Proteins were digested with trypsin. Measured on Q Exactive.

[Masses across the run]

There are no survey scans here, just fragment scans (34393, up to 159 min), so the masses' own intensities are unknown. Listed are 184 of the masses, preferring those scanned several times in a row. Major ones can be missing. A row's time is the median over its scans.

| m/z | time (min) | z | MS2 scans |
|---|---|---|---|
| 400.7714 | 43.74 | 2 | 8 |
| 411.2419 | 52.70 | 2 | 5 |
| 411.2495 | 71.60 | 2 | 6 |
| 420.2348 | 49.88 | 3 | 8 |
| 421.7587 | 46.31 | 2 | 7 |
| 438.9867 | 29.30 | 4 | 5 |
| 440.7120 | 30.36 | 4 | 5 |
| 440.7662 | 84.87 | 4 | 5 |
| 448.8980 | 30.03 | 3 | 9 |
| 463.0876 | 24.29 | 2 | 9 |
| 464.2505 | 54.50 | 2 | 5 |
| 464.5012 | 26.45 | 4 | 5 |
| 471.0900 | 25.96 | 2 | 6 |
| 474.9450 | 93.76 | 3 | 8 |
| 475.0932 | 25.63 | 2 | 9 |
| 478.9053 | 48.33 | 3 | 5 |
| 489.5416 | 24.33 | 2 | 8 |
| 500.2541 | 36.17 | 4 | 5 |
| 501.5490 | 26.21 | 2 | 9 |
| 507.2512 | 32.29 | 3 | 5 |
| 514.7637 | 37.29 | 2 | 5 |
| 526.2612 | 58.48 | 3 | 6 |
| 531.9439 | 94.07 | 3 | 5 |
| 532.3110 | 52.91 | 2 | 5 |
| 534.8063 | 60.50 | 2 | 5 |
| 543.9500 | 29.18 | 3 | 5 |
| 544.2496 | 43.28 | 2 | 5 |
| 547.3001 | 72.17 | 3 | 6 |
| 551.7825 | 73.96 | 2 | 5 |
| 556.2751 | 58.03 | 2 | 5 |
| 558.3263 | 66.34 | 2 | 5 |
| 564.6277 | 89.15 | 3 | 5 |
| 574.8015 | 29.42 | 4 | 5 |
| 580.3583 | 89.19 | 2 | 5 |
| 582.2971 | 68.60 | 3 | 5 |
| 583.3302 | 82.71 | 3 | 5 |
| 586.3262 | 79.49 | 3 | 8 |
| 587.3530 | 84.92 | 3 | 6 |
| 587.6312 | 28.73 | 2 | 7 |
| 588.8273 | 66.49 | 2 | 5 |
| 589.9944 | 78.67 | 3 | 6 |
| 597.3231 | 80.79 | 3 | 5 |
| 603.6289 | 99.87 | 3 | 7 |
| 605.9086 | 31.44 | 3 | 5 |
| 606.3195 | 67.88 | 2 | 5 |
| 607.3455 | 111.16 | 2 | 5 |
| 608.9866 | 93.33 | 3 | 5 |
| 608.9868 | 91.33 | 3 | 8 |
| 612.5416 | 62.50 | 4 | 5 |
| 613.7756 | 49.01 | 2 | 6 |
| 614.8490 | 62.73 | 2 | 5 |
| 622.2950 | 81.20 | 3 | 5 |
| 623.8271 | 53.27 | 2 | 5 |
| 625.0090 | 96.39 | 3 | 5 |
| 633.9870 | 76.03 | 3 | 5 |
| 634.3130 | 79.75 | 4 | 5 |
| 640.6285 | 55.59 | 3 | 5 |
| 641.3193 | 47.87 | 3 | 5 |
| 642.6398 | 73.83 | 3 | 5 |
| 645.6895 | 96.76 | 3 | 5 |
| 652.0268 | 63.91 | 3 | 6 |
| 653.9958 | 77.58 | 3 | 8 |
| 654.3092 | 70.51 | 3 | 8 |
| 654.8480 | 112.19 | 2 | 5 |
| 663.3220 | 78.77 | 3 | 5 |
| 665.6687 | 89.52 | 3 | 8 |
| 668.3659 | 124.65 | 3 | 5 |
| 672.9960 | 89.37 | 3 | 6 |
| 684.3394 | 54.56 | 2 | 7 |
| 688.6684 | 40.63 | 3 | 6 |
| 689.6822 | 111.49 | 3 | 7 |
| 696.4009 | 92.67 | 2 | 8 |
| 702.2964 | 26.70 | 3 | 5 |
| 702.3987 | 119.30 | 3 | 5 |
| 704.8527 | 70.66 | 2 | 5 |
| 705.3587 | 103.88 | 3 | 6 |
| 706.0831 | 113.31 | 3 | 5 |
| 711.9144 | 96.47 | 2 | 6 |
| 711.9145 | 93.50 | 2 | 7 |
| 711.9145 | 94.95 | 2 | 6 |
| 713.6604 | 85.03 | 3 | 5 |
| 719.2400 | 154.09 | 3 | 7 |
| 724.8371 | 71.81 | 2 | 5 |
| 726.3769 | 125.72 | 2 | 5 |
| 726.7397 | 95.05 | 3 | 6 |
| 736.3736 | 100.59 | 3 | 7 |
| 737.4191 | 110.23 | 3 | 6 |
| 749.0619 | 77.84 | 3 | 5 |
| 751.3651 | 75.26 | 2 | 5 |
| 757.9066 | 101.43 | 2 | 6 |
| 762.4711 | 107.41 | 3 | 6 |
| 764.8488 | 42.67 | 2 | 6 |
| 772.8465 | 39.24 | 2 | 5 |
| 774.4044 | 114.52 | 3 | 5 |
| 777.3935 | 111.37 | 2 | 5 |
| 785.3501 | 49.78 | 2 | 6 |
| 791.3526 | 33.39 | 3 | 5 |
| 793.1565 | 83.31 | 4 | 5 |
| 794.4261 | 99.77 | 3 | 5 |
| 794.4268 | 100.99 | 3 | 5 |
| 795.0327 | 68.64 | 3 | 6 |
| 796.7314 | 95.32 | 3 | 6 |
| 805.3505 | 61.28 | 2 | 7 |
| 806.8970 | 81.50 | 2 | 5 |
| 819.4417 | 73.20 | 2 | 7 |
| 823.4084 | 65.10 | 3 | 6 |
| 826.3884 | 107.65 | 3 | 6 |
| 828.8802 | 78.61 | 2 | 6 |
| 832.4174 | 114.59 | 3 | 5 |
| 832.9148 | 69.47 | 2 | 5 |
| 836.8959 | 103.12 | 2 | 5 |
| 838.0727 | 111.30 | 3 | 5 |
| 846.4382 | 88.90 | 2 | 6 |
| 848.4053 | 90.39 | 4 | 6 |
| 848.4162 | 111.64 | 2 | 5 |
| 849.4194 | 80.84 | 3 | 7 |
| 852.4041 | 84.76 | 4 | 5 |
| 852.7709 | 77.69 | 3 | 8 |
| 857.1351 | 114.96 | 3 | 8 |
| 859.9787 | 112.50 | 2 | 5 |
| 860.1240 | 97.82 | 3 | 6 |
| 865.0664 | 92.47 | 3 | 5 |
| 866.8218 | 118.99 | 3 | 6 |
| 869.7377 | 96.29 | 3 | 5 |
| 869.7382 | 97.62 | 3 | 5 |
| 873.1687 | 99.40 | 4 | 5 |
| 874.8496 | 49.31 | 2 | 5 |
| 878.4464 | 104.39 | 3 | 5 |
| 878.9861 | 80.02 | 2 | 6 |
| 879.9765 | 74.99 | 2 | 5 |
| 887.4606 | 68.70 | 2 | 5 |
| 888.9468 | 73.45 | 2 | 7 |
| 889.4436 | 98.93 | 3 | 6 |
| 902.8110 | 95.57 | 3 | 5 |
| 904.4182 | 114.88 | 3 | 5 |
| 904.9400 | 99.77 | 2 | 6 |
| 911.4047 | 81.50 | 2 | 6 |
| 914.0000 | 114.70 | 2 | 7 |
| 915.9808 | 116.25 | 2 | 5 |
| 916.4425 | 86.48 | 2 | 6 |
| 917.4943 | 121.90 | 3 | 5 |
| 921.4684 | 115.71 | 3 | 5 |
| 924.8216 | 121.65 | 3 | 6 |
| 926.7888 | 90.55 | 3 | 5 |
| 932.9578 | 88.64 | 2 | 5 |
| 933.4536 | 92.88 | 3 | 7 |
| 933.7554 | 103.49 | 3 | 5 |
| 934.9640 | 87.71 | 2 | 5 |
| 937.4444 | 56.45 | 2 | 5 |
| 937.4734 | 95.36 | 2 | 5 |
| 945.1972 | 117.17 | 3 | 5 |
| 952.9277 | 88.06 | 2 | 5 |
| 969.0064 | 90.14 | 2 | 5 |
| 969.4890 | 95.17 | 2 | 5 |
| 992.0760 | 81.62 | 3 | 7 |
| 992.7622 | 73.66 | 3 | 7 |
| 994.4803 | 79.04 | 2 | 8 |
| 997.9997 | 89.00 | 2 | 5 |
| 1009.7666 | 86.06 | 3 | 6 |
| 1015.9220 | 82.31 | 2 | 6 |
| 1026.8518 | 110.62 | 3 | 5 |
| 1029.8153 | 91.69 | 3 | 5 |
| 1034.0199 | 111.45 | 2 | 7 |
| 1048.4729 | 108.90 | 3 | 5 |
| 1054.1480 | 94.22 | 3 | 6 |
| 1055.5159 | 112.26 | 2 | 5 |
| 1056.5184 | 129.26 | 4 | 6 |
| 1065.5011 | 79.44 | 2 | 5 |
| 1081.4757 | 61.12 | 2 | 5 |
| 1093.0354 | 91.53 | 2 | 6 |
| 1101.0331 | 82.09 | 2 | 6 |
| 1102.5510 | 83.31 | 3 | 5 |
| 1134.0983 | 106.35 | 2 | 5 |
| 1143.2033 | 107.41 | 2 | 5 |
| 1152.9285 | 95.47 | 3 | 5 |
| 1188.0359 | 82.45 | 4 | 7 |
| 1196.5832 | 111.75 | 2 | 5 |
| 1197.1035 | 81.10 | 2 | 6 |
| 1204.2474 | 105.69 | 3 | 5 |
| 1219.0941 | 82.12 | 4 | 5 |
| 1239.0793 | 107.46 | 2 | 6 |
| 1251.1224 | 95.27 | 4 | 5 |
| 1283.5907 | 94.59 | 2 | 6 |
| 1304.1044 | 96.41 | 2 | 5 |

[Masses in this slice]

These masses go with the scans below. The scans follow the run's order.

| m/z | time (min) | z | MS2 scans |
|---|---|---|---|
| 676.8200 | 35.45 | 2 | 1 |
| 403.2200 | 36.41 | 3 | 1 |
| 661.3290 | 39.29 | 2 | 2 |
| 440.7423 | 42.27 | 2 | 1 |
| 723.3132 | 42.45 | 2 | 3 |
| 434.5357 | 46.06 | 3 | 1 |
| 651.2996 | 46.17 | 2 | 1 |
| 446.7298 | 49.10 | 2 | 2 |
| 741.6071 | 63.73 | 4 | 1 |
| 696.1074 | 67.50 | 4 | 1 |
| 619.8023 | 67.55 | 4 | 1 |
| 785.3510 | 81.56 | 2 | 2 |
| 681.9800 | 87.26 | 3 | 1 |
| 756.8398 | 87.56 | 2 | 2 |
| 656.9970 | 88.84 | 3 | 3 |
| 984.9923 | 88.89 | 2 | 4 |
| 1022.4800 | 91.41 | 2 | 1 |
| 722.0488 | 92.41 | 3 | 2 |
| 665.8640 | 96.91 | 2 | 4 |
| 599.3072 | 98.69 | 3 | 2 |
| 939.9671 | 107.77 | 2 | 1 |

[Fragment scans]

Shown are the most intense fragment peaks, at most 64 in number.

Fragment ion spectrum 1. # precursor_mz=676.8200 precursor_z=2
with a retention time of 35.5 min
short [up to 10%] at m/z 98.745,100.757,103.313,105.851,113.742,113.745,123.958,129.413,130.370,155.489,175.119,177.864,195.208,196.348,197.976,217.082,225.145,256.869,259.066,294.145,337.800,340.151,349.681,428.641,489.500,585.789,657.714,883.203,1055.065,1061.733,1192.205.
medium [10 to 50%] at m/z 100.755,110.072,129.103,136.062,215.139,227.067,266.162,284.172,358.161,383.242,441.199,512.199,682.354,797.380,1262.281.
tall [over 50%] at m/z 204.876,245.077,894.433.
Best hit: no peptide assigned

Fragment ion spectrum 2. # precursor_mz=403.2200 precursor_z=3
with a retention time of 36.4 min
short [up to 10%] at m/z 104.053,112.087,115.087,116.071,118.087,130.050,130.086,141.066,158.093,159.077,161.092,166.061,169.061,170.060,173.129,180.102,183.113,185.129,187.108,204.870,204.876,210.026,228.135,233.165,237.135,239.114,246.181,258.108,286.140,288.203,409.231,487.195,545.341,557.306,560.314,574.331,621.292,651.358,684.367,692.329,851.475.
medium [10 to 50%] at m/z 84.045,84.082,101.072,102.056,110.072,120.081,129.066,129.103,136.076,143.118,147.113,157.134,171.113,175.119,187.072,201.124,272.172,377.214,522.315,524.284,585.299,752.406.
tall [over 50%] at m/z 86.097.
Best hit: VAGEVTELHPR
Match probability: 99%
Explained peaks: 84.045 is immonium E-H2O, 86.097 is immonium L/I, 101.072 is AG-CO internal, 102.056 is immonium E, 110.072 is immonium H, 112.087 is immonium R-NH3, 129.066 is AG internal, 143.118 is a_2, 158.093 is y_1-NH3, 159.077 is GE-CO internal, 169.061 is GE-H2O internal, 171.113 is b_2, 173.129 is VT-CO internal, 175.119 is y_1, 183.113 is VT-H2O internal, 187.072 is GE internal, 201.124 is VT internal, 228.135 is b_3, 258.108 is AGE internal, 272.172 is y_2, 286.140 is GEV internal, 409.231 is y_3, 522.315 is y_4, 651.358 is y_5, 752.406 is y_6, 851.475 is y_7

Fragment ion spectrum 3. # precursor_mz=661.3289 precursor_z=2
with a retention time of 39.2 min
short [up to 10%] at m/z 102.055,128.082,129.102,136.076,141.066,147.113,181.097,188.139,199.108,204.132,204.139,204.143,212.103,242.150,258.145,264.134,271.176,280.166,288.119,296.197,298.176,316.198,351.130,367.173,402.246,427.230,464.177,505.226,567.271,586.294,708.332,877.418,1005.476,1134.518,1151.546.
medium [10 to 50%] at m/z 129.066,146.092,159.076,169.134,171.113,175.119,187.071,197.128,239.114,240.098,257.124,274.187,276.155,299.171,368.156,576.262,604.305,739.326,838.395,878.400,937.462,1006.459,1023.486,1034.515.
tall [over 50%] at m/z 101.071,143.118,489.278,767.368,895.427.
Best hit: GLQQQYDSQVR
Match probability: 99%
Explained peaks: 101.071 is immonium Q, 136.076 is immonium Y, 143.118 is a_2, 171.113 is b_2, 175.119 is y_1, 242.150 is LQ internal, 257.124 is QQ internal, 271.176 is a_3, 274.187 is y_2, 299.171 is b_3, 402.246 is y_3, 427.230 is b_4, 489.278 is y_4, 567.271 is y_9-H2O(2+), 586.294 is y_5-H2O, 604.305 is y_5, 767.368 is y_6, 877.418 is y_7-H2O, 878.400 is y_7-NH3, 895.427 is y_7, 1005.476 is y_8-H2O, 1006.459 is y_8-NH3, 1023.486 is y_8, 1134.518 is y_9-NH3, 1151.546 is y_9

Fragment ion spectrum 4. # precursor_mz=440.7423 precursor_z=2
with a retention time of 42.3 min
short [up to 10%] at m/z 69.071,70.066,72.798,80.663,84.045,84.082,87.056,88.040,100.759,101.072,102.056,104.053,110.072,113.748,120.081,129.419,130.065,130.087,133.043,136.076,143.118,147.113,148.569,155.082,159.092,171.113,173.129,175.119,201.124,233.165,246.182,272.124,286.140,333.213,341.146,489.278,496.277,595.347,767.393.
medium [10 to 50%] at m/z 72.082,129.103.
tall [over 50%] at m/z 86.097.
Best hit: LGDVYSVK
Match probability: 99%
Explained peaks: 72.082 is immonium V, 84.082 is immonium K-NH3, 86.097 is immonium L/I, 88.040 is immonium D, 129.103 is y_1-H2O, 130.087 is y_1-NH3, 136.076 is immonium Y, 143.118 is a_2, 147.113 is y_1, 171.113 is b_2, 246.182 is y_2, 272.124 is GDV internal, 286.140 is b_3, 333.213 is y_3, 496.277 is y_4, 595.347 is y_5, 767.393 is y_7

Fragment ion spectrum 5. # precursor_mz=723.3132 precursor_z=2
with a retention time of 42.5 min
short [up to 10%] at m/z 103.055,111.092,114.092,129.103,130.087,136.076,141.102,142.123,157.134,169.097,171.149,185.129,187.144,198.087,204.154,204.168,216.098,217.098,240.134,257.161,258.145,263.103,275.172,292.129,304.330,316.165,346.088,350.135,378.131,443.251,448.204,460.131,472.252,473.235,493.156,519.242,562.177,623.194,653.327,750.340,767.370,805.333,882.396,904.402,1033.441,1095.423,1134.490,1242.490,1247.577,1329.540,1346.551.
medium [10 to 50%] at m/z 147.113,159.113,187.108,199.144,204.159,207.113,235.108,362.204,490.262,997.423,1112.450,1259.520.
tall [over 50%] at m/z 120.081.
Best hit: VSFDDDNYQSQK
Match probability: 99%
Explained peaks: 120.081 is immonium F, 129.103 is y_1-H2O, 130.087 is y_1-NH3, 136.076 is immonium Y, 147.113 is y_1, 159.113 is a_2, 169.097 is b_2-H2O, 187.108 is b_2, 198.087 is QS-H2O internal, 207.113 is SF-CO internal, 216.098 is QS internal, 217.098 is SF-H2O internal, 235.108 is SF internal, 257.161 is y_2-H2O, 258.145 is y_2-NH3, 263.103 is FD internal, 275.172 is y_2, 292.129 is YQ internal, 316.165 is b_3-H2O, 346.088 is DDD internal, 350.135 is SFD internal, 362.204 is y_3, 378.131 is FDD internal, 460.131 is DDDN internal, 472.252 is y_4-H2O, 473.235 is y_4-NH3, 490.262 is y_4, 493.156 is FDDD internal, 653.327 is y_5, 750.340 is y_6-NH3, 767.370 is y_6, 882.396 is y_7, 997.423 is y_8, 1095.423 is y_9-NH3, 1112.450 is y_9, 1242.490 is y_10-NH3, 1259.520 is y_10, 1346.551 is y_11

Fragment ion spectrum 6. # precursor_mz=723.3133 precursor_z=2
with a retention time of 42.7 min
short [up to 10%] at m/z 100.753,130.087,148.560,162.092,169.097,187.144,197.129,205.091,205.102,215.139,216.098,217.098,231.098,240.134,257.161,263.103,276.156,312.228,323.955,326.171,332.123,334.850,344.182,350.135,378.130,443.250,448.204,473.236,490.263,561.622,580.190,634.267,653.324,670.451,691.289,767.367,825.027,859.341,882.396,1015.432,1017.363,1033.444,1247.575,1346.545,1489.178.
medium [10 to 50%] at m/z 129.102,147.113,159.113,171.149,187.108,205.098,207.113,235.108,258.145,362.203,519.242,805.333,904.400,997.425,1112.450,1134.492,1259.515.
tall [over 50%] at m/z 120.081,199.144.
Same precursor as scan 5 and at about the same time. Shared peaks include scan 5's y_4, y_5, y_6, y_7, y_8, y_9, y_10 and y_11.
Best hit: VSFDDDNYQSQK
Match probability: 99%
Explained peaks: 120.081 is immonium F, 129.102 is y_1-H2O, 130.087 is y_1-NH3, 147.113 is y_1, 159.113 is a_2, 169.097 is b_2-H2O, 187.108 is b_2, 207.113 is SF-CO internal, 216.098 is QS internal, 217.098 is SF-H2O internal, 235.108 is SF internal, 257.161 is y_2-H2O, 258.145 is y_2-NH3, 263.103 is FD internal, 332.123 is SFD-H2O internal, 350.135 is SFD internal, 362.203 is y_3, 378.130 is FDD internal, 473.236 is y_4-NH3, 490.263 is y_4, 653.324 is y_5, 767.367 is y_6, 882.396 is y_7, 997.425 is y_8, 1112.450 is y_9, 1259.515 is y_10, 1346.545 is y_11

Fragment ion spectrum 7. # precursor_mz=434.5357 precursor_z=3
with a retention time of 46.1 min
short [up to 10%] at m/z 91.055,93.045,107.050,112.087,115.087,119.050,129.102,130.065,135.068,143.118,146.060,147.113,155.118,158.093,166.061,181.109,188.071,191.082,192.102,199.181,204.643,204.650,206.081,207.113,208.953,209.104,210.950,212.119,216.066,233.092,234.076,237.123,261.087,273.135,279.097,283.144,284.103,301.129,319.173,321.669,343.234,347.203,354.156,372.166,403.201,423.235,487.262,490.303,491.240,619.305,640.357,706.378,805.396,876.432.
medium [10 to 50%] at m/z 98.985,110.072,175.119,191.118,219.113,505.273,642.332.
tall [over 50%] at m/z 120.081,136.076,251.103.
Best hit: DYFAYHASTAR
Match probability: 99%
Explained peaks: 110.072 is immonium H, 112.087 is immonium R-NH3, 120.081 is immonium F, 136.076 is immonium Y, 158.093 is y_1-NH3, 175.119 is y_1, 181.109 is HA-CO internal, 191.118 is FA-CO internal, 209.104 is HA internal, 219.113 is FA internal, 251.103 is a_2, 261.087 is b_2-H2O, 273.135 is YH-CO internal, 279.097 is b_2, 301.129 is YH internal, 321.669 is y_6(2+), 347.203 is y_3, 372.166 is AYH internal, 403.201 is y_7(2+), 487.262 is y_5-H2O, 505.273 is y_5, 642.332 is y_6, 805.396 is y_7, 876.432 is y_8

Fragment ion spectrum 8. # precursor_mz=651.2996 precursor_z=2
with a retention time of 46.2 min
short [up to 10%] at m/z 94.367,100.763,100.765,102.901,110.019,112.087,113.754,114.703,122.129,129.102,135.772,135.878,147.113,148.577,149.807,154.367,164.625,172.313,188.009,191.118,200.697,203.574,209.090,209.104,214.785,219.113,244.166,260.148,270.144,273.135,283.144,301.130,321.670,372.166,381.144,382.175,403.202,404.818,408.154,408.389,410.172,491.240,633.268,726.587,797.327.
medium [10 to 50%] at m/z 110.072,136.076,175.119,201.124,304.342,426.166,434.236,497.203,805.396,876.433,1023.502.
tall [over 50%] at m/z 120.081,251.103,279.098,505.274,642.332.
Same neutral mass as scan 7, in a different charge state and at about the same time. Shared peaks include scan 7's b_2, y_1, y_5, y_6, y_6(2+), y_7, y_7(2+) and y_8.
Best hit: DYFAYHASTAR
Match probability: 99%
Explained peaks: 110.072 is immonium H, 112.087 is immonium R-NH3, 120.081 is immonium F, 136.076 is immonium Y, 175.119 is y_1, 191.118 is FA-CO internal, 209.104 is HA internal, 219.113 is FA internal, 251.103 is a_2, 273.135 is YH-CO internal, 279.098 is b_2, 301.130 is YH internal, 321.670 is y_6(2+), 372.166 is AYH internal, 382.175 is YFA internal, 403.202 is y_7(2+), 408.154 is b_3-H2O, 426.166 is b_3, 434.236 is y_4, 497.203 is b_4, 505.274 is y_5, 642.332 is y_6, 797.327 is b_6, 805.396 is y_7, 876.433 is y_8, 1023.502 is y_9

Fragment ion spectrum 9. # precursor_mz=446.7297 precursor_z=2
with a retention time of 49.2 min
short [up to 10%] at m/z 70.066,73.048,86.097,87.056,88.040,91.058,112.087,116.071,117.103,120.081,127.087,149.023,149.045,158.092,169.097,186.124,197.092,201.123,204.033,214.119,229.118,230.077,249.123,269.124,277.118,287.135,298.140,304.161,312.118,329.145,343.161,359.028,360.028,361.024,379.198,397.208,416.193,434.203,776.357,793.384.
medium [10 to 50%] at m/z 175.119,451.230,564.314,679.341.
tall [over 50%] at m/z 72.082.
Best hit: none found

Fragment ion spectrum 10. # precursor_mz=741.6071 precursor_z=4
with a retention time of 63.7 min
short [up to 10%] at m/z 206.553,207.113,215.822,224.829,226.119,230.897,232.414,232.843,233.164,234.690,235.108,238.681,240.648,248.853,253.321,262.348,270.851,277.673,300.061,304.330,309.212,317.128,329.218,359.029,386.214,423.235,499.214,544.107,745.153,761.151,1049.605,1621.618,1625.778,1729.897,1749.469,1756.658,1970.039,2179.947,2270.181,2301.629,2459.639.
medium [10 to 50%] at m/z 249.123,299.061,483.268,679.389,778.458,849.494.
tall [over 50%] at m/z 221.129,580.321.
Best hit: TFLGSVSDYC[Carbamidomethyl]VHHNHC[Carbamidomethyl]SIAVVPPPNR
Match probability: 90%
Explained peaks: 221.129 is a_2, 249.123 is b_2, 386.214 is y_3, 483.268 is y_4, 580.321 is y_5, 679.389 is y_6, 778.458 is y_7, 849.494 is y_8, 1049.605 is y_10

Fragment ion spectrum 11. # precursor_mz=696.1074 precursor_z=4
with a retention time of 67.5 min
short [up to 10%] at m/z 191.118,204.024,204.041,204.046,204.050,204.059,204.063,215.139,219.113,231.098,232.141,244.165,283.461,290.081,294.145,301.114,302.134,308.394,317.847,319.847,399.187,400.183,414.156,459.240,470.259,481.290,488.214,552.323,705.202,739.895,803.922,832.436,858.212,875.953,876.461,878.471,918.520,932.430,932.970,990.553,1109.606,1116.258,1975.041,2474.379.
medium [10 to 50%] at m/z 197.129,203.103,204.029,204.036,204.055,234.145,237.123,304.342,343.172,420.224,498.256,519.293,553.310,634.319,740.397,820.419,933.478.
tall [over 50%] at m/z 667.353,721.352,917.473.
Best hit: DARPLNPNLRPAYQGSNPVSDVWSK
Match probability: 99%
Explained peaks: 197.129 is PV internal, 234.145 is y_2, 302.134 is VSD internal, 343.172 is b_3, 399.187 is PVSD internal, 420.224 is y_3, 459.240 is y_8(2+), 481.290 is RPLN internal, 488.214 is SDVW internal, 498.256 is PVSDV internal, 519.293 is y_4, 553.310 is b_5, 634.319 is y_5, 667.353 is b_6, 721.352 is y_6, 739.895 is b_13(2+), 803.922 is b_14(2+), 820.419 is y_7, 832.436 is b_15(2+), 875.953 is b_16(2+), 876.461 is b_16(2+) iso1, 917.473 is y_8, 932.970 is b_17(2+)

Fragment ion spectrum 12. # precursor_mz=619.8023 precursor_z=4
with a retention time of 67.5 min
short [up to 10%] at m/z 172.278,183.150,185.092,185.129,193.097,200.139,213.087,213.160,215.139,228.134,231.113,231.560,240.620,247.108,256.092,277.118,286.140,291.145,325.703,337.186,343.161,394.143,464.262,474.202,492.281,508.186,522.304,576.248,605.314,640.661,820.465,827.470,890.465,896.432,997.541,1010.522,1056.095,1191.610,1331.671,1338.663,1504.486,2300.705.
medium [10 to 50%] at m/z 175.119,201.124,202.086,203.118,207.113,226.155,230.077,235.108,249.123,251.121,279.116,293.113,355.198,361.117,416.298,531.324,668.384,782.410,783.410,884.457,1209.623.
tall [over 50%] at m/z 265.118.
Best hit: YEFMDNLPKEPDLTDHDIKR
Match probability: 99%
Explained peaks: 175.119 is y_1, 185.092 is PD-CO internal, 200.139 is y_3-NH3(2+), 213.087 is PD internal, 215.139 is LT internal, 226.155 is PK internal, 228.134 is NL internal, 230.077 is DN internal, 249.123 is EF-CO internal, 251.121 is FM-CO internal, 265.118 is a_2, 277.118 is EF internal, 279.116 is FM internal, 293.113 is b_2, 337.186 is PKE-H2O internal, 343.161 is DNL internal, 355.198 is PKE internal, 361.117 is MDN internal, 394.143 is FMD internal, 416.298 is y_3, 474.202 is MDNL internal, 508.186 is FMDN internal, 531.324 is y_4, 605.314 is y_10(2+), 668.384 is y_5, 782.410 is y_13(2+), 783.410 is y_6, 884.457 is y_7, 997.541 is y_8, 1191.610 is y_10-H2O, 1209.623 is y_10, 1338.663 is y_11

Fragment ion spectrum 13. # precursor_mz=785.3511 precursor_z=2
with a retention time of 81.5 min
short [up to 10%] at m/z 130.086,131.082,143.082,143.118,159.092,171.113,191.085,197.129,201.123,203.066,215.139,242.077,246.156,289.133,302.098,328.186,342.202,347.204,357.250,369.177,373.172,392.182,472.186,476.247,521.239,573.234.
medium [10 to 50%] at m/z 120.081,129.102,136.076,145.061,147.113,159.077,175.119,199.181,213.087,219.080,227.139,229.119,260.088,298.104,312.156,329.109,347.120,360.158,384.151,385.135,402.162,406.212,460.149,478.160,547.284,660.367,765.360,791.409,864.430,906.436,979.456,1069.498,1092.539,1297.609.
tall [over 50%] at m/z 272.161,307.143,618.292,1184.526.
Best hit: SGDSMLDVFPDVC[Carbamidomethyl]K
Match probability: 99%
Explained peaks: 120.081 is immonium F, 129.102 is y_1-H2O, 130.086 is y_1-NH3, 145.061 is b_2, 147.113 is y_1, 242.077 is b_3-H2O, 260.088 is b_3, 289.133 is y_2-H2O, 307.143 is y_2, 312.156 is PDV internal, 328.186 is LDV internal, 329.109 is b_4-H2O, 347.120 is b_4, 360.158 is MLD internal, 406.212 is y_3, 460.149 is b_5-H2O, 472.186 is PDVC[Carbamidomethyl] internal, 478.160 is b_5, 521.239 is y_4, 573.234 is b_6-H2O, 618.292 is y_5, 765.360 is y_6, 864.430 is y_7, 979.456 is y_8, 1092.539 is y_9

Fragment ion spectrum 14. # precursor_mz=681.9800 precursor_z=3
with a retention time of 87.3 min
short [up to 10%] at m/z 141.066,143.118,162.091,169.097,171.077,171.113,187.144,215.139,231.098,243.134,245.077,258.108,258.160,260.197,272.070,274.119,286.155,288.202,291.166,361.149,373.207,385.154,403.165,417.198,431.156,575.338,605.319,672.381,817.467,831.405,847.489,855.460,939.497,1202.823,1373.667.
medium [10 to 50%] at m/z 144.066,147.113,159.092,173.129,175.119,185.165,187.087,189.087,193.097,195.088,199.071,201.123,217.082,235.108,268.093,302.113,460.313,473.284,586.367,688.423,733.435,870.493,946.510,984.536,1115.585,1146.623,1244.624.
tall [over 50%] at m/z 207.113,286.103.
Best hit: YADGYTEEMNHFINAIR
Match probability: 99%
Explained peaks: 175.119 is y_1, 207.113 is a_2, 235.108 is b_2, 288.202 is y_2, 473.284 is y_4, 586.367 is y_5, 733.435 is y_6, 870.493 is y_7, 984.536 is y_8, 1115.585 is y_9, 1244.624 is y_10, 1373.667 is y_11

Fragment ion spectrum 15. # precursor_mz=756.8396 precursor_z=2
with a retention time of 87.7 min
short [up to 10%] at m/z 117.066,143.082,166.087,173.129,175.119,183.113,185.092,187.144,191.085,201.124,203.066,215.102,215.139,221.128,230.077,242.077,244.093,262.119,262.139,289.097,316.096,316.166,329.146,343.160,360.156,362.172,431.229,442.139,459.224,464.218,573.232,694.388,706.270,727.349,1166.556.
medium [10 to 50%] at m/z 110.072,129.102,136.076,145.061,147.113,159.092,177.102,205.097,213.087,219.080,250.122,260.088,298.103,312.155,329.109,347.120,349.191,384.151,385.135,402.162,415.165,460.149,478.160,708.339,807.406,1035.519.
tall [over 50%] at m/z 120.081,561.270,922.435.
Against scan 13, the neutral mass is about 57.02 Da lighter. Recurring here: scan 13's b_2, b_3, b_4, b_5 and y_1. Shifted by that mass: scan 13's y_2 to 250.122, y_3 to 349.191, y_4 to 464.218, y_5 to 561.270, y_6 to 708.339.
Best hit: SGDSMLDVFPDVCK
Match probability: 99%
Explained peaks: 117.066 is a_2, 120.081 is immonium F, 129.102 is y_1-H2O, 145.061 is b_2, 147.113 is y_1, 185.092 is PD-CO internal, 191.085 is SM-CO internal, 203.066 is DS internal, 213.087 is PD internal, 215.102 is DV internal, 219.080 is SM internal, 242.077 is b_3-H2O, 250.122 is y_2, 260.088 is b_3, 312.155 is PDV internal, 329.109 is b_4-H2O, 347.120 is b_4, 349.191 is y_3, 360.156 is MLD internal, 362.172 is DVF internal, 415.165 is PDVC internal, 459.224 is MLDV internal, 460.149 is b_5-H2O, 464.218 is y_4, 478.160 is b_5, 561.270 is y_5, 573.232 is b_6-H2O, 706.270 is b_7, 708.339 is y_6, 807.406 is y_7, 922.435 is y_8, 1035.519 is y_9, 1166.556 is y_10

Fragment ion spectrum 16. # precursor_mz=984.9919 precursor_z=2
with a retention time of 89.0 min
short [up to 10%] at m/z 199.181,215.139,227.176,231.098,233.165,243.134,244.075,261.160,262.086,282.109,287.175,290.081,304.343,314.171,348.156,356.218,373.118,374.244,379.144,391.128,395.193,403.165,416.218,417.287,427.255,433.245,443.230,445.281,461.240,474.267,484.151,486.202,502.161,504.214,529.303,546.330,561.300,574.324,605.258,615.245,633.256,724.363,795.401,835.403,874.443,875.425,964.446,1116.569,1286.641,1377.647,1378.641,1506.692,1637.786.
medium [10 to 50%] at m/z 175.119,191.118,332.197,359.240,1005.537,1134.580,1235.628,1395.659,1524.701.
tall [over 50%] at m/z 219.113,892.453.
Best hit: AFLLEC[Carbamidomethyl]TELPAYSDAIR
Match probability: 75%
Could also be: other, probability 25%
Explained peaks: 175.119 is y_1, 191.118 is a_2, 199.181 is LL-CO internal, 215.139 is LE-CO internal, 219.113 is b_2, 227.176 is LL internal, 231.098 is TE internal, 233.165 is FL-CO internal, 243.134 is LE internal, 244.075 is C[Carbamidomethyl]T-H2O internal, 261.160 is FL internal, 262.086 is C[Carbamidomethyl]T internal, 290.081 is EC[Carbamidomethyl] internal, 332.197 is b_3, 356.218 is LLE internal, 359.240 is y_3, 373.118 is EC[Carbamidomethyl]T-H2O internal, 374.244 is FLL internal, 391.128 is EC[Carbamidomethyl]T internal, 403.165 is LEC[Carbamidomethyl] internal, 417.287 is a_4, 445.281 is b_4, 474.267 is y_4, 504.214 is LEC[Carbamidomethyl]T internal, 546.330 is a_5, 561.300 is y_5, 574.324 is b_5, 605.258 is PAYSDA internal, 724.363 is y_6, 795.401 is y_7, 835.403 is b_7, 874.443 is y_8-H2O, 875.425 is y_8-NH3, 892.453 is y_8, 964.446 is b_8, 1005.537 is y_9, 1116.569 is y_10-H2O, 1134.580 is y_10, 1235.628 is y_11, 1377.647 is y_12-H2O, 1378.641 is y_12-NH3, 1395.659 is y_12, 1506.692 is y_13-H2O, 1524.701 is y_13, 1637.786 is y_14

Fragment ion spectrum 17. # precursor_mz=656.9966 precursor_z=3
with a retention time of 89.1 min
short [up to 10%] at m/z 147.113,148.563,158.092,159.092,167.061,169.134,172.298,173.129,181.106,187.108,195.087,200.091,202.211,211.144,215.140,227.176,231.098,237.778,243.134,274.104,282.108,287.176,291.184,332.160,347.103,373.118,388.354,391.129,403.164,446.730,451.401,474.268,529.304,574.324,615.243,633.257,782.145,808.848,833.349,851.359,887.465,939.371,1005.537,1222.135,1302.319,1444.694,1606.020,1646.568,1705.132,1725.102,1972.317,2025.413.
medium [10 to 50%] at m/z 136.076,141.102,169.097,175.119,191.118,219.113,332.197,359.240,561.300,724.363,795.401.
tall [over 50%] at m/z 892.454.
Best hit: AFLLEC[Carbamidomethyl]TELPAYSDAIR
Match probability: 75%
Could also be: other, probability 25%
Explained peaks: 136.076 is immonium Y, 141.102 is PA-CO internal, 158.092 is y_1-NH3, 169.097 is PA internal, 175.119 is y_1, 191.118 is a_2, 211.144 is LP internal, 215.140 is LE-CO internal, 219.113 is b_2, 227.176 is LL internal, 231.098 is TE internal, 243.134 is LE internal, 274.104 is SDA internal, 332.160 is PAY internal, 332.197 is b_3, 359.240 is y_3, 373.118 is EC[Carbamidomethyl]T-H2O internal, 391.129 is EC[Carbamidomethyl]T internal, 403.164 is LEC[Carbamidomethyl] internal, 446.730 is y_8(2+), 474.268 is y_4, 561.300 is y_5, 574.324 is b_5, 724.363 is y_6, 795.401 is y_7, 892.454 is y_8, 1005.537 is y_9

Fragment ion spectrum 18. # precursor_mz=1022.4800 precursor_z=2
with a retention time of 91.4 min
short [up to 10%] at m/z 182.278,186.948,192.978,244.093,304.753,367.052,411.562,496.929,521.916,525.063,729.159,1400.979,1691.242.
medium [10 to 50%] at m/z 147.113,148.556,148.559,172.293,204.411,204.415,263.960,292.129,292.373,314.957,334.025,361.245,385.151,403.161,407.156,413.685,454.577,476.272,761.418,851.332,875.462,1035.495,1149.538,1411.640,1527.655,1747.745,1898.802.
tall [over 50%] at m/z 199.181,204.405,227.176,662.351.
Best hit: LLAGYDDFNC[Carbamidomethyl]NVWDTLK
Match probability: 99%
Explained peaks: 147.113 is y_1, 199.181 is a_2, 227.176 is b_2, 292.129 is AGY internal, 361.245 is y_3, 385.151 is WDT-H2O internal, 403.161 is WDT internal, 407.156 is AGYD internal, 476.272 is y_4, 662.351 is y_5, 761.418 is y_6, 875.462 is y_7, 1035.495 is y_8, 1149.538 is y_9, 1411.640 is y_11

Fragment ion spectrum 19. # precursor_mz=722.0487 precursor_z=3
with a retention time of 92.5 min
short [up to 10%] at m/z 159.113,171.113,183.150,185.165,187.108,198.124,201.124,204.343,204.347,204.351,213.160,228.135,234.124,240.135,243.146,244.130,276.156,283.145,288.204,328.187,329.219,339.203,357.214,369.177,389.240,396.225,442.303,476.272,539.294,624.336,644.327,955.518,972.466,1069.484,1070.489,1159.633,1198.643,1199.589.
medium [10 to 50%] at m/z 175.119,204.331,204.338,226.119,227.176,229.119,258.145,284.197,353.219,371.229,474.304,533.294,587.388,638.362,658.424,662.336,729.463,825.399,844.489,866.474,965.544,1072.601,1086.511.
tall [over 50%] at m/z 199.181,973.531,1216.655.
Best hit: KNPQAVLDVLNFYEGSIEK
Match probability: 99%
Explained peaks: 226.119 is b_2-NH3, 243.146 is b_2, 258.145 is y_2-H2O, 276.156 is y_2, 284.197 is AVL internal, 328.187 is VLD internal, 371.229 is y_3-H2O, 389.240 is y_3, 396.225 is PQAV internal, 476.272 is y_4, 533.294 is y_5, 539.294 is b_5, 624.336 is PQAVLD internal, 638.362 is b_6, 644.327 is y_6-H2O, 662.336 is y_6, 825.399 is y_7, 866.474 is b_8, 965.544 is b_9, 972.466 is y_8, 1069.484 is y_9-NH3, 1070.489 is y_9-NH3 iso1, 1086.511 is y_9, 1199.589 is y_10

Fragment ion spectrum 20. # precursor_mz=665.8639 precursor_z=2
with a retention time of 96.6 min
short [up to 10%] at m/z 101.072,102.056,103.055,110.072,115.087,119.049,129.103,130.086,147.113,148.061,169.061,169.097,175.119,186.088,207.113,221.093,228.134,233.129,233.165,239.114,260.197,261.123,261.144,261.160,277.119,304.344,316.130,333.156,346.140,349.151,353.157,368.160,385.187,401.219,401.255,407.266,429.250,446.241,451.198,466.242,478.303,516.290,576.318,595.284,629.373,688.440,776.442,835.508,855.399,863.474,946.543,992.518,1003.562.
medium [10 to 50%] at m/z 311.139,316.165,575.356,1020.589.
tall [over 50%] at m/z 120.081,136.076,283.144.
Best hit: FYGQFLPAFLK
Match probability: 99%
Explained peaks: 101.072 is immonium Q, 120.081 is immonium F, 129.103 is y_1-H2O, 130.086 is y_1-NH3, 136.076 is immonium Y, 147.113 is y_1, 169.097 is PA internal, 186.088 is GQ internal, 221.093 is YG internal, 233.165 is FL-CO internal, 260.197 is y_2, 261.160 is FL internal, 283.144 is a_2, 311.139 is b_2, 316.165 is PAF internal, 333.156 is GQF internal, 349.151 is YGQ internal, 368.160 is b_3, 407.266 is y_3, 429.250 is FLPA internal, 446.241 is GQFL internal, 478.303 is y_4, 575.356 is y_5, 688.440 is y_6, 835.508 is y_7, 946.543 is y_8-NH3, 1003.562 is y_9-NH3, 1020.589 is y_9

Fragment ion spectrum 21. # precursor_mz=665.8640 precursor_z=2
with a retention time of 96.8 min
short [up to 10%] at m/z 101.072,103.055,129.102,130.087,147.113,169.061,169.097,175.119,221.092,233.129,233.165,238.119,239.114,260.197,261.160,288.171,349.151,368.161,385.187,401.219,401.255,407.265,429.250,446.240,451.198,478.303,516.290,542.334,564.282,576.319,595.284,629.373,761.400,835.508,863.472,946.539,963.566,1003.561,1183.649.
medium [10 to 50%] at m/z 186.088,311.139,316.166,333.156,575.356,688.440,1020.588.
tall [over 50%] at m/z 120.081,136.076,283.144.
Same precursor as scan 20 and at about the same time. Recurring here: that scan's y_1, y_2, y_3, y_4, y_5, y_6, y_7 and y_9.
Best hit: FYGQFLPAFLK
Match probability: 99%
Explained peaks: 101.072 is immonium Q, 120.081 is immonium F, 129.102 is y_1-H2O, 130.087 is y_1-NH3, 136.076 is immonium Y, 147.113 is y_1, 169.097 is PA internal, 186.088 is GQ internal, 221.092 is YG internal, 233.165 is FL-CO internal, 260.197 is y_2, 261.160 is FL internal, 283.144 is a_2, 311.139 is b_2, 316.166 is PAF internal, 333.156 is GQF internal, 349.151 is YGQ internal, 368.161 is b_3, 407.265 is y_3, 429.250 is FLPA internal, 446.240 is GQFL internal, 478.303 is y_4, 575.356 is y_5, 688.440 is y_6, 835.508 is y_7, 946.539 is y_8-NH3, 963.566 is y_8, 1003.561 is y_9-NH3, 1020.588 is y_9, 1183.649 is y_10

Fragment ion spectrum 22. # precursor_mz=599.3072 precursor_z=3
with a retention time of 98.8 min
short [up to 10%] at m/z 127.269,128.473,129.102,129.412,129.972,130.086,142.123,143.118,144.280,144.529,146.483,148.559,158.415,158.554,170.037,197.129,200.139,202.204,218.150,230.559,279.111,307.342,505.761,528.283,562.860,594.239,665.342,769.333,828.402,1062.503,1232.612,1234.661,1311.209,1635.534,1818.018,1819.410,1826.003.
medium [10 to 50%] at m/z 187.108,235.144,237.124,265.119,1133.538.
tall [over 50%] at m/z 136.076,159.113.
Best hit: SVITYVAAYYHYFAK
Match probability: 99%
Explained peaks: 129.102 is y_1-H2O, 130.086 is y_1-NH3, 136.076 is immonium Y, 159.113 is a_2, 187.108 is b_2, 200.139 is y_2-H2O, 218.150 is y_2, 237.124 is TY-CO internal, 265.119 is TY internal, 528.283 is y_4, 665.342 is y_5, 828.402 is y_6, 1062.503 is y_8, 1133.538 is y_9, 1232.612 is y_10

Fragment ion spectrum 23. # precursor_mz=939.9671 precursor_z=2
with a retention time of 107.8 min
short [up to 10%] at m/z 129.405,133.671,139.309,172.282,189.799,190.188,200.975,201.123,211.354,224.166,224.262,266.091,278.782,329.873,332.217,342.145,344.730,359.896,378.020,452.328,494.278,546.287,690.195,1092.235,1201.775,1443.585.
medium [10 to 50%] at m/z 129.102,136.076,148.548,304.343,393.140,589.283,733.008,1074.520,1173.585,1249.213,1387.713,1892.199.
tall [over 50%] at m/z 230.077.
Best hit: DNYVTIVWDNIVEGNK
Match probability: 90%
Explained peaks: 129.102 is y_1-H2O, 136.076 is immonium Y, 201.123 is VT internal, 230.077 is b_2, 393.140 is b_3, 546.287 is y_5, 1074.520 is y_9, 1173.585 is y_10, 1387.713 is y_12

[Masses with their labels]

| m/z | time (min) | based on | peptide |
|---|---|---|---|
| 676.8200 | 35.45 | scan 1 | unknown |
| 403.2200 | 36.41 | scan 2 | VAGEVTELHPR |
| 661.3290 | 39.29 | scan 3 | GLQQQYDSQVR |
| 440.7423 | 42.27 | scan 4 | LGDVYSVK |
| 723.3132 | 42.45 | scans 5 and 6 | VSFDDDNYQSQK |
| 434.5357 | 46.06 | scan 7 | DYFAYHASTAR |
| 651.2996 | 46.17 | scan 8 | DYFAYHASTAR |
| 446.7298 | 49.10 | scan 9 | unknown |
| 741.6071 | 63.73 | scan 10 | TFLGSVSDYC[Carbamidomethyl]VHHNHC[Carbamidomethyl]SIAVVPPPNR |
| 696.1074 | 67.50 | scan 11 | DARPLNPNLRPAYQGSNPVSDVWSK |
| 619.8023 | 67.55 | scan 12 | YEFMDNLPKEPDLTDHDIKR |
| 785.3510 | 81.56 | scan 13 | SGDSMLDVFPDVC[Carbamidomethyl]K |
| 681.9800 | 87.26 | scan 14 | YADGYTEEMNHFINAIR |
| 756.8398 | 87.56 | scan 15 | SGDSMLDVFPDVCK |
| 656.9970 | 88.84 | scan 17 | AFLLEC[Carbamidomethyl]TELPAYSDAIR (uncertain) |
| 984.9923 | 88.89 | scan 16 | AFLLEC[Carbamidomethyl]TELPAYSDAIR (uncertain) |
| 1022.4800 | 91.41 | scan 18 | LLAGYDDFNC[Carbamidomethyl]NVWDTLK |
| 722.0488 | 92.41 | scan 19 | KNPQAVLDVLNFYEGSIEK |
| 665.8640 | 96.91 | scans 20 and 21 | FYGQFLPAFLK |
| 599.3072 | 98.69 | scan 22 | SVITYVAAYYHYFAK |
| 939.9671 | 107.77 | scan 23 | DNYVTIVWDNIVEGNK |